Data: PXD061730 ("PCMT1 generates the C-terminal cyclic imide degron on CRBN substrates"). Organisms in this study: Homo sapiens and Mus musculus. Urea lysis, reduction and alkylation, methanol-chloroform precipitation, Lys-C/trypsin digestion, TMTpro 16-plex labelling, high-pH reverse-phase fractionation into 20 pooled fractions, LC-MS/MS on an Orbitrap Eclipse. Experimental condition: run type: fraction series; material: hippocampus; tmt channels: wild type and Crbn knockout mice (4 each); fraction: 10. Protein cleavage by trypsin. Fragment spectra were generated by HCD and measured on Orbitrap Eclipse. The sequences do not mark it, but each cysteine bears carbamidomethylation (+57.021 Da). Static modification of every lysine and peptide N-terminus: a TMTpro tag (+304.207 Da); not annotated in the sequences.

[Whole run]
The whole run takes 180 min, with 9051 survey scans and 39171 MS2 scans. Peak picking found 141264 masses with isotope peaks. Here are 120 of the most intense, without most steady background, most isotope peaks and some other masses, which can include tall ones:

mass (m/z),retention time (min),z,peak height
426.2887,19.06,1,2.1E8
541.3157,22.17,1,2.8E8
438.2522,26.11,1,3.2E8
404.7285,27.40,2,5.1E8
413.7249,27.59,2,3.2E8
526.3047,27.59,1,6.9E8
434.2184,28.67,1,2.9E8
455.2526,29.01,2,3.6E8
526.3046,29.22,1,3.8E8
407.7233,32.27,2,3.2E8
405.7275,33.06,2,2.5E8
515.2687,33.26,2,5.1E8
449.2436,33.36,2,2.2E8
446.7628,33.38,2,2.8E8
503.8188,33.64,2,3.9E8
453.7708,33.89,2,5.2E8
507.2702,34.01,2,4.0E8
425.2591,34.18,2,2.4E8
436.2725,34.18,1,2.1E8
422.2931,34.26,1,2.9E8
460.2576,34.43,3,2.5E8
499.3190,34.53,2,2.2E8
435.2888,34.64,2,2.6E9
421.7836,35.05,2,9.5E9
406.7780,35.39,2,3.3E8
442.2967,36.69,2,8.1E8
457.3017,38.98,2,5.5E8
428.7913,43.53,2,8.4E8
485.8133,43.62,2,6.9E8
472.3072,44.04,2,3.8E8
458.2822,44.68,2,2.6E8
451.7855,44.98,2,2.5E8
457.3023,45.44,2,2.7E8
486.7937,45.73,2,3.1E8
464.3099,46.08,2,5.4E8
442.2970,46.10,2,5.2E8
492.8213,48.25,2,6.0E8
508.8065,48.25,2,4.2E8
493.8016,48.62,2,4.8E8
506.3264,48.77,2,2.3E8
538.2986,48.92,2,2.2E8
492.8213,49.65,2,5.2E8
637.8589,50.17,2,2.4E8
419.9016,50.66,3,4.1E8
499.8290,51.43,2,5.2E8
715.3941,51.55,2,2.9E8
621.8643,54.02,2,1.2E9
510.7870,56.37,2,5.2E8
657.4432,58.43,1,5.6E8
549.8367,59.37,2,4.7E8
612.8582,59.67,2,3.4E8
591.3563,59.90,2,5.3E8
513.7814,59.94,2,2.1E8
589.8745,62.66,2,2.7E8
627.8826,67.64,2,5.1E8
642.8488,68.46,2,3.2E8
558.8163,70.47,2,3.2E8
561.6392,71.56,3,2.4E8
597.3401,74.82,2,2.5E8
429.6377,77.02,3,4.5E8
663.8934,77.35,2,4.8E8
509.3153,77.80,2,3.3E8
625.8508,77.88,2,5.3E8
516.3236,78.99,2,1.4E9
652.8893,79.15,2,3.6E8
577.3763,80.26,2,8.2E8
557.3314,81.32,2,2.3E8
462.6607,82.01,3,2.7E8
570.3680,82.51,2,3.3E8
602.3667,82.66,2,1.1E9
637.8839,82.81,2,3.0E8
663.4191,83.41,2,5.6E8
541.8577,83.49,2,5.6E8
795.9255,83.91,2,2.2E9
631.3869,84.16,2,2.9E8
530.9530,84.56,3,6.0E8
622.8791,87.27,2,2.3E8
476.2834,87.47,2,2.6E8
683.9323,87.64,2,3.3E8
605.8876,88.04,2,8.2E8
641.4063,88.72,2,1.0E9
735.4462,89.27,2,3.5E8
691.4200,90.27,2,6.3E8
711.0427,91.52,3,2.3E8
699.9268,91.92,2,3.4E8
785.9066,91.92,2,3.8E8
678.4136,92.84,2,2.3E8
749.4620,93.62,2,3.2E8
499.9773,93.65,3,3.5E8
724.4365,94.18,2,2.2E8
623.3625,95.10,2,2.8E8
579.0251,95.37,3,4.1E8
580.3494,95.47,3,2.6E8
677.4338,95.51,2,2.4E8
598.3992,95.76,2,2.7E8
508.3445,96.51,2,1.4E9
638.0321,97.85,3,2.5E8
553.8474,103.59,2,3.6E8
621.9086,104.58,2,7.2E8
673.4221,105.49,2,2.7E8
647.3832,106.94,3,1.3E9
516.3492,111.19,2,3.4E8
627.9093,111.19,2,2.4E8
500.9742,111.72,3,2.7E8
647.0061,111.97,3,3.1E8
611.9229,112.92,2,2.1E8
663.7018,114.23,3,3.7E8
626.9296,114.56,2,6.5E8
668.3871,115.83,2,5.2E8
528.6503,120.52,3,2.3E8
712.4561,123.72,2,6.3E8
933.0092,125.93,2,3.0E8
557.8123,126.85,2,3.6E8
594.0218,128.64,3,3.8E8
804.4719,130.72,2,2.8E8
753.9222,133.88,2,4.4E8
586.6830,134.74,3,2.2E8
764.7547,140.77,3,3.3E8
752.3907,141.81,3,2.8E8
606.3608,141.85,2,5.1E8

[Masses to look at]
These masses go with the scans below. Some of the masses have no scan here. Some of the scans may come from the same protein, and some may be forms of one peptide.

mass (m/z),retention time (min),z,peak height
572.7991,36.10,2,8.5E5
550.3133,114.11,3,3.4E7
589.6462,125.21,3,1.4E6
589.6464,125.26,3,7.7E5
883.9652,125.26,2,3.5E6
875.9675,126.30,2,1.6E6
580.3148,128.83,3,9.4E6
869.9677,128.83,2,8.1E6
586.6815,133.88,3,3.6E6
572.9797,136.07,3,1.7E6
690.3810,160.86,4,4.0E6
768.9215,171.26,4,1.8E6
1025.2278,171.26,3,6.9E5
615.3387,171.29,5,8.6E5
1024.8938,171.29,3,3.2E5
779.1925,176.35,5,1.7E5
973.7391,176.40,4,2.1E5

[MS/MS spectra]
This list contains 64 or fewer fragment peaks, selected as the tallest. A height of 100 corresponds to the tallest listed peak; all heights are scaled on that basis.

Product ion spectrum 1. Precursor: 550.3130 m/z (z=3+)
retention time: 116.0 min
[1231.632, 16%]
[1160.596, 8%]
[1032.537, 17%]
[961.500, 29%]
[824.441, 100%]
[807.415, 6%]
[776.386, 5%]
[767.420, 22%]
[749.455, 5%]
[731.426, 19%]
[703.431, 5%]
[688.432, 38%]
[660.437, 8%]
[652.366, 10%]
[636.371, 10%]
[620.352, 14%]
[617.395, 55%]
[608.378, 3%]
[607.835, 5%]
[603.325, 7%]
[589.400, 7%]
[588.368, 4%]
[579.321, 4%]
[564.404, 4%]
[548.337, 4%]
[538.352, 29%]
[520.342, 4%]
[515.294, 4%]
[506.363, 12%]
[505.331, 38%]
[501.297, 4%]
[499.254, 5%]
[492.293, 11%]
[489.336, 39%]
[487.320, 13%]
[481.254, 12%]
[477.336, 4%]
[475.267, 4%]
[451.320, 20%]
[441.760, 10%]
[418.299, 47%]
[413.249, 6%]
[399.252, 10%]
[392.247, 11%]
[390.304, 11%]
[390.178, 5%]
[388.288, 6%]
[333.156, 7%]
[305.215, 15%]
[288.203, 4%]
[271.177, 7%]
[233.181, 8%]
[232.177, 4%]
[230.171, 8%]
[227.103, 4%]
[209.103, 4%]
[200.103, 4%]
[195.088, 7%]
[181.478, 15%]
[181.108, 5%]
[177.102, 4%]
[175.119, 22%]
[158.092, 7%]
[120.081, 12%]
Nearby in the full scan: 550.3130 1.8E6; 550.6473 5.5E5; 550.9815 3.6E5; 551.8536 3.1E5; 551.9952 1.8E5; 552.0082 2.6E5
Fragment ions: 175.119 [y1], 288.203 [y2], 492.293 [y4], 620.352 [y5], 767.420 [y6], 824.441 [y7], 961.500 [y8], 481.254 [y8(2+)], 1032.537 [y9], 1160.596 [y10], 1231.632 [y11], 418.299 [b1], 489.336 [b2], 617.395 [b3], 688.432 [b4], 413.249 [b5(2+)], 441.760 [b6(2+)], 515.294 [b7(2+)], 579.321 [b8(2+)], 607.835 [b9(2+)], 158.092 [y1-NH3], 271.177 [y2-NH3], 475.267 [y4-NH3], 603.325 [y5-NH3], 807.415 [y7-NH3], 390.304 [a1], 589.400 [a3], 660.437 [a4], 181.108 [int. AH-CO], 195.088 [int. HG], 200.103 [int. AQ], 209.103 [int. AH], 333.156 [int. GFQ], 390.178 [int. GFQG], 120.081 [imm. F], 305.215 [intact tag]
First choice: LAQAHGFQGFLR, 99%
From: Spectrin beta chain (Sptbn2, Q68FG2)

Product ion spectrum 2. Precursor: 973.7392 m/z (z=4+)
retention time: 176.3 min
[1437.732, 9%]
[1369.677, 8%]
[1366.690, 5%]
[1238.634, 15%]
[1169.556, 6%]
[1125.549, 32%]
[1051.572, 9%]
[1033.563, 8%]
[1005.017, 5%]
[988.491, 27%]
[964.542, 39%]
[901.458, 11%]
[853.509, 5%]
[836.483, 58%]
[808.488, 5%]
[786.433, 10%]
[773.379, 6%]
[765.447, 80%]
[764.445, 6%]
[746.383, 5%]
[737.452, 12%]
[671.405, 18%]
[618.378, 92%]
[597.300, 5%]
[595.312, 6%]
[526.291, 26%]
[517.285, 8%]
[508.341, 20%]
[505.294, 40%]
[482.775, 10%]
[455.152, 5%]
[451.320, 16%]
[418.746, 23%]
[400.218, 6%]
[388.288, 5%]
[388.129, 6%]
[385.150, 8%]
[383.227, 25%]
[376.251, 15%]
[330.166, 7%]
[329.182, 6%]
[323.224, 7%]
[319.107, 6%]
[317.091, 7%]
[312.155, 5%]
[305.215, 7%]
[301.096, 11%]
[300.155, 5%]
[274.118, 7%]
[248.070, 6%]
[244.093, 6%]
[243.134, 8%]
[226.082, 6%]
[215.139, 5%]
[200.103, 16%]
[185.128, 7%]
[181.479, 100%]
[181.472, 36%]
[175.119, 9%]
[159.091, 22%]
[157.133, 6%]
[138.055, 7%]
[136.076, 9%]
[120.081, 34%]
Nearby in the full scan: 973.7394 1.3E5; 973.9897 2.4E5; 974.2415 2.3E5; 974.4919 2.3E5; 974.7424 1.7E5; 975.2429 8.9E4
Fragment ions: 451.320 [y1], 508.341 [y2], 671.405 [y3], 786.433 [y4], 901.458 [y5], 988.491 [y6], 1125.549 [y7], 1238.634 [y8], 1366.690 [y9], 1437.732 [y10], 376.251 [b1], 505.294 [b2], 618.378 [b3], 765.447 [b4], 836.483 [b5], 964.542 [b6], 1051.572 [b7], 1369.677 [b10], 1033.563 [b7-H2O], 737.452 [a4], 808.488 [a5], 157.133 [int. AL-CO], 185.128 [int. AL], 200.103 [int. AQ], 215.139 [int. EL-CO], 243.134 [int. EL], 248.070 [int. SC], 274.118 [int. SW], 301.096 [int. CSA-H2O], 312.155 [int. LES-H2O], 319.107 [int. CSA], 329.182 [int. SLQ], 330.166 [int. LES], 400.218 [int. SLQA], 455.152 [int. HSDD], 120.081 [imm. F], 136.076 [imm. Y], 159.091 [imm. W], 305.215 [intact tag]
First choice: AELFAQSCSALESWLESLQAQLHSDDYGK, 99%
From: Spectrin beta chain (Sptbn2, Q68FG2)

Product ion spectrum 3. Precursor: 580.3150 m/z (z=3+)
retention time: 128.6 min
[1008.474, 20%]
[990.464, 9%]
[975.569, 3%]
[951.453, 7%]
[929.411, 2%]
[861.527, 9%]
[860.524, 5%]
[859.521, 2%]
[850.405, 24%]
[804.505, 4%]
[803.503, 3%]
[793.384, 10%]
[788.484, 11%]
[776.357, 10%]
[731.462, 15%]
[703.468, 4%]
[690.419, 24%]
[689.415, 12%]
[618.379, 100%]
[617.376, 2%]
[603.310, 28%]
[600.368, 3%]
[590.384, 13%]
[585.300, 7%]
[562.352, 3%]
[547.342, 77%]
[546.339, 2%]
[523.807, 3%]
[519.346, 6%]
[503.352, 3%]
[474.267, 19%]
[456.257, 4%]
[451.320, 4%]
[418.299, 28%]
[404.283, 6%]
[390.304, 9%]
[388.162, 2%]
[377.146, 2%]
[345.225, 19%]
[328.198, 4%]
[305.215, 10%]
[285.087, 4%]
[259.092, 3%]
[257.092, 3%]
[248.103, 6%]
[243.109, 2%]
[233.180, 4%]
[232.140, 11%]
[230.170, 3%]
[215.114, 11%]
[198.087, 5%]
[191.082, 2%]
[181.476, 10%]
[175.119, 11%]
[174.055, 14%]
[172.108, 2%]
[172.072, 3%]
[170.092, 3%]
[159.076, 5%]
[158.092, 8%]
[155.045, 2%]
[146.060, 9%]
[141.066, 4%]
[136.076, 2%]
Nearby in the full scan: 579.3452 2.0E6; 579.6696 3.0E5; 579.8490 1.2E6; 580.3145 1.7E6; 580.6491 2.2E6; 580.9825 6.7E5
Fragment ions: 175.119 [y1], 232.140 [y2], 345.225 [y3], 474.267 [y4], 603.310 [y5], 793.384 [y6], 850.405 [y7], 951.453 [y8], 1008.474 [y9], 418.299 [b1], 547.342 [b2], 618.379 [b3], 731.462 [b4], 788.484 [b5], 158.092 [y1-NH3], 215.114 [y2-NH3], 328.198 [y3-NH3], 456.257 [y4-H2O], 585.300 [y5-H2O], 776.357 [y6-NH3], 990.464 [y9-H2O], 600.368 [b3-H2O], 390.304 [a1], 519.346 [a2], 590.384 [a3], 703.468 [a4], 141.066 [int. GT-H2O], 159.076 [int. GT], 248.103 [int. GW[+3.9949]], 259.092 [int. EE], 377.146 [int. GW[+3.9949]E], 305.215 [intact tag]
First choice: LEALGTGW[+3.9949]EELGR, 90%
From: Spectrin beta chain (Sptbn2, Q68FG2)

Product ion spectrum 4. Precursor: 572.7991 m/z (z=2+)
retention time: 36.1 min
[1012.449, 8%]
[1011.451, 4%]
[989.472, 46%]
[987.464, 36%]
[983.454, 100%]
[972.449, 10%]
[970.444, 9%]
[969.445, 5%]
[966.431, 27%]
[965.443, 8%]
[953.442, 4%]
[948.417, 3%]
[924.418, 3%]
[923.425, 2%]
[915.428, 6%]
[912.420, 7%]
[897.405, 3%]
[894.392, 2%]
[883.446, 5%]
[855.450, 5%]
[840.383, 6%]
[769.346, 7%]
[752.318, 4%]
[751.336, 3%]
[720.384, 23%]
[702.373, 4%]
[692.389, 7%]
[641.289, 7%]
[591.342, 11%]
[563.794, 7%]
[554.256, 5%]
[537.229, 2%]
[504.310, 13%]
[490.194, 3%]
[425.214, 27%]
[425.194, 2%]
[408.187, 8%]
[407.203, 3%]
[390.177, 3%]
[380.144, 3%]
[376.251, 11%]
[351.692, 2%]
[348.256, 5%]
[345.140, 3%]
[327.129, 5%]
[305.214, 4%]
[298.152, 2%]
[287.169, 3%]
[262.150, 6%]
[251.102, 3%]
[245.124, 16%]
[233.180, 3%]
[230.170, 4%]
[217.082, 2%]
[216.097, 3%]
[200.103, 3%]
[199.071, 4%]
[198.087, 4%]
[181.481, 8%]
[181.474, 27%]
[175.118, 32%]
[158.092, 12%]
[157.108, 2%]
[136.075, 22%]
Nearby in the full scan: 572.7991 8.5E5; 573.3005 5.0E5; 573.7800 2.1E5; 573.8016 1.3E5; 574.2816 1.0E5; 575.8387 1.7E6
Fragment ions: 175.118 [y1], 262.150 [y2], 425.214 [y3], 554.256 [y4], 641.289 [y5], 769.346 [y6], 376.251 [b1], 504.310 [b2], 591.342 [b3], 720.384 [b4], 883.446 [b5], 157.108 [y1-H2O], 158.092 [y1-NH3], 245.124 [y2-NH3], 407.203 [y3-H2O], 408.187 [y3-NH3], 537.229 [y4-NH3], 751.336 [y6-H2O], 752.318 [y6-NH3], 702.373 [b4-H2O], 348.256 [a1], 692.389 [a4], 855.450 [a5], 563.794 [precursor-H2O(2+)], 327.129 [int. QSE-H2O], 345.140 [int. QSE], 380.144 [int. SEY], 136.075 [imm. Y], 305.214 [intact tag]
First choice: AQSEYSR, 99%
From: Spectrin beta chain (Sptbn2, Q68FG2)

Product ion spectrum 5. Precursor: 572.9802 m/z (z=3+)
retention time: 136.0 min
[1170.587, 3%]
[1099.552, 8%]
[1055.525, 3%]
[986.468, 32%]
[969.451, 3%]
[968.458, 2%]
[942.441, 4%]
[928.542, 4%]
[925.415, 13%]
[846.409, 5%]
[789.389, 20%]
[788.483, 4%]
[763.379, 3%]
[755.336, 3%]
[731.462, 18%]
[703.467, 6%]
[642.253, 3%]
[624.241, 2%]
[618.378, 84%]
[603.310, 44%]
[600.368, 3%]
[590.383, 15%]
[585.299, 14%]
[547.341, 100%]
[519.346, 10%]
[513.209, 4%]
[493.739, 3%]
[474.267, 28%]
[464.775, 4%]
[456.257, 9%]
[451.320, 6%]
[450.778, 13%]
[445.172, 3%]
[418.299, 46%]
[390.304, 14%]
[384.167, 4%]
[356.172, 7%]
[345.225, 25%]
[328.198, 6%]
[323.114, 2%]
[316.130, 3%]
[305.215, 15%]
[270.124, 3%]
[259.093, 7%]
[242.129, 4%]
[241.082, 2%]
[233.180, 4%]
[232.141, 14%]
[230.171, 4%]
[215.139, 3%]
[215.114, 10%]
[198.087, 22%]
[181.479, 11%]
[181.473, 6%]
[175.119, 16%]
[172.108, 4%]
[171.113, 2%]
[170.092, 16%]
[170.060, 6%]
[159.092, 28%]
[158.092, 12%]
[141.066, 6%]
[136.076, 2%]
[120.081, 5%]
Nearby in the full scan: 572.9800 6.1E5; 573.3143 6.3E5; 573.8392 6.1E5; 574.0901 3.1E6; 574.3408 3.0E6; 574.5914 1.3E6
Relative to scan 3, the neutral mass is about 22.00 Da lighter. Recurring here: scan 3's b3, b4, b5, y1, y2, y3, y4 and y5. Shifted by that mass: that scan's y9 to 986.468.
Fragment ions: 175.119 [y1], 232.141 [y2], 345.225 [y3], 474.267 [y4], 603.310 [y5], 789.389 [y6], 846.409 [y7], 986.468 [y9], 493.739 [y9(2+)], 1099.552 [y10], 1170.587 [y11], 418.299 [b1], 547.341 [b2], 618.378 [b3], 731.462 [b4], 788.483 [b5], 928.542 [b7], 158.092 [y1-NH3], 215.114 [y2-NH3], 328.198 [y3-NH3], 456.257 [y4-H2O], 585.299 [y5-H2O], 968.458 [y9-H2O], 969.451 [y9-NH3], 600.368 [b3-H2O], 390.304 [a1], 519.346 [a2], 590.383 [a3], 703.467 [a4], 141.066 [int. GT[-18.0106]], 171.113 [int. LG], 198.087 [int. GT[-18.0106]G], 241.082 [int. EE-H2O], 259.093 [int. EE], 316.130 [int. WE], 384.167 [int. GT[-18.0106]GW], 445.172 [int. WEE], 159.092 [imm. W], 305.215 [intact tag]
First choice: LEALGT[-18.0106]GWEELGR, 90%
From: Spectrin beta chain (Sptbn2, Q68FG2)

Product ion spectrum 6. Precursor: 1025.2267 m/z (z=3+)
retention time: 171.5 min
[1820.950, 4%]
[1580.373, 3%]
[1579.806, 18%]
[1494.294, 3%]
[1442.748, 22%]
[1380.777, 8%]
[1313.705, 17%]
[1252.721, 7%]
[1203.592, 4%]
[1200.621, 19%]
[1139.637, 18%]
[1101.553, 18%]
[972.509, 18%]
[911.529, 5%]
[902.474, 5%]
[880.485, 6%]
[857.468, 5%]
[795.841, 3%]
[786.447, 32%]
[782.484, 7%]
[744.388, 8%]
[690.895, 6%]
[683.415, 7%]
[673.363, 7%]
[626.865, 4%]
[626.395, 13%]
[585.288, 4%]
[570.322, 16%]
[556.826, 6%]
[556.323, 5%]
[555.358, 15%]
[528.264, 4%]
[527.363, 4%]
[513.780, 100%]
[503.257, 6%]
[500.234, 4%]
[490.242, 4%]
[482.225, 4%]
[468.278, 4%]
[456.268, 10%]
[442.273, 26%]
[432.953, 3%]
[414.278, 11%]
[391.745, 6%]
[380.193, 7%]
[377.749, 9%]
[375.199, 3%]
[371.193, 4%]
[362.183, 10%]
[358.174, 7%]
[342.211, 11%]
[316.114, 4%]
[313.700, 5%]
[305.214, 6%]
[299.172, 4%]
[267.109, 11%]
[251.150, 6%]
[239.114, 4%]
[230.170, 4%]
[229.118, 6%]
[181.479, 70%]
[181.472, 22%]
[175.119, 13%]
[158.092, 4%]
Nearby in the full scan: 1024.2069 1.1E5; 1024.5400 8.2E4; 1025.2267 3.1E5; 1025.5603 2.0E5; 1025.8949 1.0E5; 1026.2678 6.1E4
Fragment ions: 175.119 [y1], 375.199 [y3], 503.257 [y4], 673.363 [y6], 786.447 [y7], 972.509 [y9], 1101.553 [y10], 1200.621 [y11], 1313.705 [y12], 1442.748 [y13], 1579.806 [y14], 1820.950 [y16], 442.273 [b1], 555.358 [b2], 626.395 [b3], 313.700 [b3(2+)], 683.415 [b4], 342.211 [b4(2+)], 782.484 [b5], 391.745 [b5(2+)], 911.529 [b6], 456.268 [b6(2+)], 513.780 [b7(2+)], 1139.637 [b8], 570.322 [b8(2+)], 1252.721 [b9], 626.865 [b9(2+)], 1380.777 [b10], 690.895 [b10(2+)], 880.485 [b13(2+)], 158.092 [y1-NH3], 358.174 [y3-NH3], 414.278 [a1], 527.363 [a2], 229.118 [int. VE], 239.114 [int. HE-CO], 251.150 [int. LH], 267.109 [int. HE], 299.172 [int. AVQ], 316.114 [int. EAD], 362.183 [int. LHE-H2O], 371.193 [int. ADIA], 380.193 [int. LHE], 305.214 [intact tag]
First choice: HLAGVEDLLQLHELVEADIAVQAER as its M+1 isotope, 99%
From: Spectrin beta chain (Sptbn2, Q68FG2)

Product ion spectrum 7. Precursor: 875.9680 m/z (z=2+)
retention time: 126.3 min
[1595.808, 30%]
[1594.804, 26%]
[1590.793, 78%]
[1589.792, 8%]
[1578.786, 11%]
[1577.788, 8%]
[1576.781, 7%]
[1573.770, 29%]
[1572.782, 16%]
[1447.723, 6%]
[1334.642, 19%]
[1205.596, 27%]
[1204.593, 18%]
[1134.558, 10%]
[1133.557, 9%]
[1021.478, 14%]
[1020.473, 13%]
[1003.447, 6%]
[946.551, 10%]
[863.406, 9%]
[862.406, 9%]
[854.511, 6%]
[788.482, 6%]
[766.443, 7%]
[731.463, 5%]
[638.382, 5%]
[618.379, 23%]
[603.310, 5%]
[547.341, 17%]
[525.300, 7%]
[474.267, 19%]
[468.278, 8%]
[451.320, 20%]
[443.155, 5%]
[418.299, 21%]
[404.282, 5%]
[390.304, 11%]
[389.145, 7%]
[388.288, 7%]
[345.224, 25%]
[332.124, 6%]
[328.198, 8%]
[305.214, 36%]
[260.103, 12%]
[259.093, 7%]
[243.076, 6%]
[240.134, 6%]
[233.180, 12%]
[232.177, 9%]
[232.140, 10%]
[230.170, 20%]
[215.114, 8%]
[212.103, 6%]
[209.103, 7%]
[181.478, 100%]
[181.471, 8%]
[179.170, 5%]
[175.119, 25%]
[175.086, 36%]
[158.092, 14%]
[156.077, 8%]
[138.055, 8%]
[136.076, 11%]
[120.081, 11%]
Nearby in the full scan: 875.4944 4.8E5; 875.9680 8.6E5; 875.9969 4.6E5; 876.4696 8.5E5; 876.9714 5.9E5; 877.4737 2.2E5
Compared with scan 3, the neutral mass is about 12.00 Da heavier. Recurring here: that scan's b3, b4, b5, y1, y2, y3, y4 and y5. Shifted by that mass: that scan's y7 to 862.406, y9 to 1020.473.
Fragment ions: 175.119 [y1], 232.140 [y2], 345.224 [y3], 474.267 [y4], 603.310 [y5], 862.406 [y7], 1020.473 [y9], 1133.557 [y10], 1204.593 [y11], 418.299 [b1], 547.341 [b2], 618.379 [b3], 731.463 [b4], 788.482 [b5], 946.551 [b7], 158.092 [y1-NH3], 215.114 [y2-NH3], 328.198 [y3-NH3], 1003.447 [y9-NH3], 390.304 [a1], 389.145 [int. GW[+15.9949]E], 305.214 [intact tag], 863.406 [y7+i], 1021.478 [y9+i], 1134.558 [y10+i]
First choice: LEALGTGW[+15.9949]EELGR, 90%
From: Spectrin beta chain (Sptbn2, Q68FG2)

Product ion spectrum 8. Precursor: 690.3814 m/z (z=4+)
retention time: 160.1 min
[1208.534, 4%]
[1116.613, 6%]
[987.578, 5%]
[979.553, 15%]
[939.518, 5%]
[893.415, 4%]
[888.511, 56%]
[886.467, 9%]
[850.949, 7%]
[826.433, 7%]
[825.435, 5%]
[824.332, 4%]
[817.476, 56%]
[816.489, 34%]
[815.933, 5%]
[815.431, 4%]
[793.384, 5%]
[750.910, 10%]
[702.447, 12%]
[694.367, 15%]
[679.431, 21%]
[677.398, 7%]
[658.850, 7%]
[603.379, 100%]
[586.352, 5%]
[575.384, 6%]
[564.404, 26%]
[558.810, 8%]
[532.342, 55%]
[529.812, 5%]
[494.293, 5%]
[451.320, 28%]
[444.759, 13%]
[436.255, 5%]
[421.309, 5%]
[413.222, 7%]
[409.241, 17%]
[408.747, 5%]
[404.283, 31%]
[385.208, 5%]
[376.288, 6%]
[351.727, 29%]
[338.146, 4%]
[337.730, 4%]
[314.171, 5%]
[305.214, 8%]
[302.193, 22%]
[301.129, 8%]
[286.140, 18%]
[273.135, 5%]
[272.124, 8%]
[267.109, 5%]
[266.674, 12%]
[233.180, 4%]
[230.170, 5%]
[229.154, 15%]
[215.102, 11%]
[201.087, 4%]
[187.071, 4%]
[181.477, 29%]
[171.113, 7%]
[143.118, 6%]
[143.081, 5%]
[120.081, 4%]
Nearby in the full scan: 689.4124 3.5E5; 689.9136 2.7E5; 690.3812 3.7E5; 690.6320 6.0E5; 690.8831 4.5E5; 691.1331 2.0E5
Fragment ions: 451.320 [y1], 564.404 [y2], 679.431 [y3], 816.489 [y4], 408.747 [y4(2+)], 979.553 [y5], 1116.613 [y6], 558.810 [y6(2+)], 658.850 [y8(2+)], 694.367 [y9(2+)], 750.910 [y10(2+)], 815.431 [y11(2+)], 850.949 [y12(2+)], 886.467 [y13(2+)], 404.283 [b1], 532.342 [b2], 603.379 [b3], 702.447 [b4], 817.476 [b5], 888.511 [b6], 987.578 [b7], 586.352 [b3-NH3], 376.288 [a1], 575.384 [a3], 143.081 [int. AA], 143.118 [int. AV-CO], 171.113 [int. AV], 187.071 [int. DA], 201.087 [int. AE], 215.102 [int. VD], 267.109 [int. EH], 272.124 [int. AAE], 273.135 [int. HY-CO], 286.140 [int. AVD], 301.129 [int. HY], 314.171 [int. AEL], 338.146 [int. AEH], 385.208 [int. VDAV], 305.214 [intact tag], 815.933 [y11(2+)+i]
First choice: VQAVDAVAAELAAEHYHDIK, 99%
From: Spectrin beta chain (Sptbn2, Q68FG2)

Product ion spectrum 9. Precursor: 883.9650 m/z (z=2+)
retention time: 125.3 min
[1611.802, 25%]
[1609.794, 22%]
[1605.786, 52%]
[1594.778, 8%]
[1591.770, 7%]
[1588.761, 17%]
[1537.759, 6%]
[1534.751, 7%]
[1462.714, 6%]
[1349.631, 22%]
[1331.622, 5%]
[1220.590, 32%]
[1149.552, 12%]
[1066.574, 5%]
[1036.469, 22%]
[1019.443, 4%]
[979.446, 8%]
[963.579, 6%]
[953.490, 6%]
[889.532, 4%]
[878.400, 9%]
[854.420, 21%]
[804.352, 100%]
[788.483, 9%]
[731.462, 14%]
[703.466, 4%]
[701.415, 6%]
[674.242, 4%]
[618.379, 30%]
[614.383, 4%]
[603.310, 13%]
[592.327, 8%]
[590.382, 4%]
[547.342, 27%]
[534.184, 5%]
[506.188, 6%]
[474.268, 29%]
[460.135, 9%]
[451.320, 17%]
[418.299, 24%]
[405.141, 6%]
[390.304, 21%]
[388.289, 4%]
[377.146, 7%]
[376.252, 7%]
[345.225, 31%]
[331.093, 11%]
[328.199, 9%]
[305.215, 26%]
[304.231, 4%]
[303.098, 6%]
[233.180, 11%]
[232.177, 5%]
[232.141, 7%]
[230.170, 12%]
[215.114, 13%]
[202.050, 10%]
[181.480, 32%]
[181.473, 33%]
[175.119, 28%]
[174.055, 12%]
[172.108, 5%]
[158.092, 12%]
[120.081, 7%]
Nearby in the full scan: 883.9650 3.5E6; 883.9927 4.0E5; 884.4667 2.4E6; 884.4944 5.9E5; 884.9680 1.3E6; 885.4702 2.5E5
Relative to scan 7, this peptide measures about 15.99 Da heavier. Shared peaks include scan 7's b3, b4, b5, y1, y2, y3, y4 and y5. Moved by the same mass: scan 7's y7 to 878.400, y9 to 1036.469, y10 to 1149.552, y11 to 1220.590.
Fragment ions: 175.119 [y1], 232.141 [y2], 345.225 [y3], 474.268 [y4], 603.310 [y5], 878.400 [y7], 979.446 [y8], 1036.469 [y9], 1149.552 [y10], 1220.590 [y11], 1349.631 [y12], 418.299 [b1], 547.342 [b2], 618.379 [b3], 731.462 [b4], 788.483 [b5], 889.532 [b6], 158.092 [y1-NH3], 215.114 [y2-NH3], 328.199 [y3-NH3], 804.352 [y6-NH3], 1019.443 [y9-NH3], 1331.622 [y12-H2O], 390.304 [a1], 590.382 [a3], 703.466 [a4], 377.146 [int. TGW[+31.9898]], 405.141 [int. GW[+31.9898]E], 506.188 [int. TGW[+31.9898]E], 534.184 [int. GW[+31.9898]EE], 305.215 [intact tag]
First choice: LEALGTGW[+31.9898]EELGR, 90%
From: Spectrin beta chain (Sptbn2, Q68FG2)

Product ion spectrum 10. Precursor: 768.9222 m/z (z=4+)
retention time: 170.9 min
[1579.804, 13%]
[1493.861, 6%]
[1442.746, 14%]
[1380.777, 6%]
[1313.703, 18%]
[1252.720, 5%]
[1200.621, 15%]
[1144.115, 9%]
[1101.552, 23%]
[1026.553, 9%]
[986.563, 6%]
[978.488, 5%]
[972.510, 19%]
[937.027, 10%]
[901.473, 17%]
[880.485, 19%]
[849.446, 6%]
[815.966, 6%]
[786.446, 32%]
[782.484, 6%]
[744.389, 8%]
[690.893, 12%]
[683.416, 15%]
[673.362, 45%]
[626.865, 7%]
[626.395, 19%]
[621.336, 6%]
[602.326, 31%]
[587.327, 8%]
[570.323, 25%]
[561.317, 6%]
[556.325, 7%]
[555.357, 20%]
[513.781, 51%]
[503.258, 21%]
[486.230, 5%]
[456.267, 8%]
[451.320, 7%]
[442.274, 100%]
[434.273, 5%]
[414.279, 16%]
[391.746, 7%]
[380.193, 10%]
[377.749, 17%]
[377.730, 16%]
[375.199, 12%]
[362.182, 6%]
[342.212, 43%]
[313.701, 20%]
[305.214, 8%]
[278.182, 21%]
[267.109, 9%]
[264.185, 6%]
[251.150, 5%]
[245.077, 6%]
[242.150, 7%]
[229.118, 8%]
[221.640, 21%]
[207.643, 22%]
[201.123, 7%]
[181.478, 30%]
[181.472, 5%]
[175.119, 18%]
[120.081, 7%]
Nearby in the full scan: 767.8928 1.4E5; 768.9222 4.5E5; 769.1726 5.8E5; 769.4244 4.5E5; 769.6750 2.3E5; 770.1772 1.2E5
Fragment ions: 175.119 [y1], 375.199 [y3], 503.258 [y4], 602.326 [y5], 673.362 [y6], 786.446 [y7], 901.473 [y8], 972.510 [y9], 1101.552 [y10], 1200.621 [y11], 1313.703 [y12], 1442.746 [y13], 1579.804 [y14], 442.274 [b1], 221.640 [b1(2+)], 555.357 [b2], 278.182 [b2(2+)], 626.395 [b3], 313.701 [b3(2+)], 683.416 [b4], 342.212 [b4(2+)], 782.484 [b5], 391.746 [b5(2+)], 456.267 [b6(2+)], 1026.553 [b7], 513.781 [b7(2+)], 570.323 [b8(2+)], 1252.720 [b9], 626.865 [b9(2+)], 1380.777 [b10], 690.893 [b10(2+)], 1493.861 [b11], 815.966 [b12(2+)], 880.485 [b13(2+)], 587.327 [b13(3+)], 937.027 [b14(2+)], 986.563 [b15(2+)], 1144.115 [b18(2+)], 486.230 [y4-NH3], 561.317 [b8-H2O(2+)], 414.279 [a1], 201.123 [int. VE-CO], 229.118 [int. VE], 242.150 [int. LQ], 245.077 [int. ED], 251.150 [int. LH], 267.109 [int. HE], 362.182 [int. LHE-H2O], 380.193 [int. LHE], 305.214 [intact tag]
First choice: HLAGVEDLLQLHELVEADIAVQAER, 99%
From: Spectrin beta chain (Sptbn2, Q68FG2)

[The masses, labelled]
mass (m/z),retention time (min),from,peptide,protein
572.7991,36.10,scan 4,AQSEYSR,Sptbn2
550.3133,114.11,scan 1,LAQAHGFQGFLR,Sptbn2
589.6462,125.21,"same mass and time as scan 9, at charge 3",LEALGTGW[+31.9898]EELGR,Sptbn2
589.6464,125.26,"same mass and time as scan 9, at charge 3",LEALGTGW[+31.9898]EELGR,Sptbn2
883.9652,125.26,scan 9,LEALGTGW[+31.9898]EELGR,Sptbn2
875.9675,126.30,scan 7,LEALGTGW[+15.9949]EELGR,Sptbn2
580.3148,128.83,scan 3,LEALGTGW[+3.9949]EELGR,Sptbn2
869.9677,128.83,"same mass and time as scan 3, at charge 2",LEALGTGW[+3.9949]EELGR,Sptbn2
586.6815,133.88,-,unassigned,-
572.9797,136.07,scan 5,LEALGT[-18.0106]GWEELGR,Sptbn2
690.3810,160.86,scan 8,VQAVDAVAAELAAEHYHDIK,Sptbn2
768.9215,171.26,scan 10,HLAGVEDLLQLHELVEADIAVQAER,Sptbn2
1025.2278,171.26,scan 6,HLAGVEDLLQLHELVEADIAVQAER as its M+1 isotope,Sptbn2
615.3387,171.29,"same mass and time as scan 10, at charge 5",HLAGVEDLLQLHELVEADIAVQAER,Sptbn2
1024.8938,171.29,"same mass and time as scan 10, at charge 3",HLAGVEDLLQLHELVEADIAVQAER,Sptbn2
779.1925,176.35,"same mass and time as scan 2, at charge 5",AELFAQSCSALESWLESLQAQLHSDDYGK,Sptbn2
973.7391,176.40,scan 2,AELFAQSCSALESWLESLQAQLHSDDYGK,Sptbn2

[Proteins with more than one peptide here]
- Scans 1, 2, 3, 4, 5, 6, 7, 8, 9 and 10: 6 peptides of Spectrin beta chain (Sptbn2, Q68FG2). These scans cover residues 481-500, 562-586, 1117-1123, 1147-1159, 1168-1179 and 1385-1413 of its 2388 residues.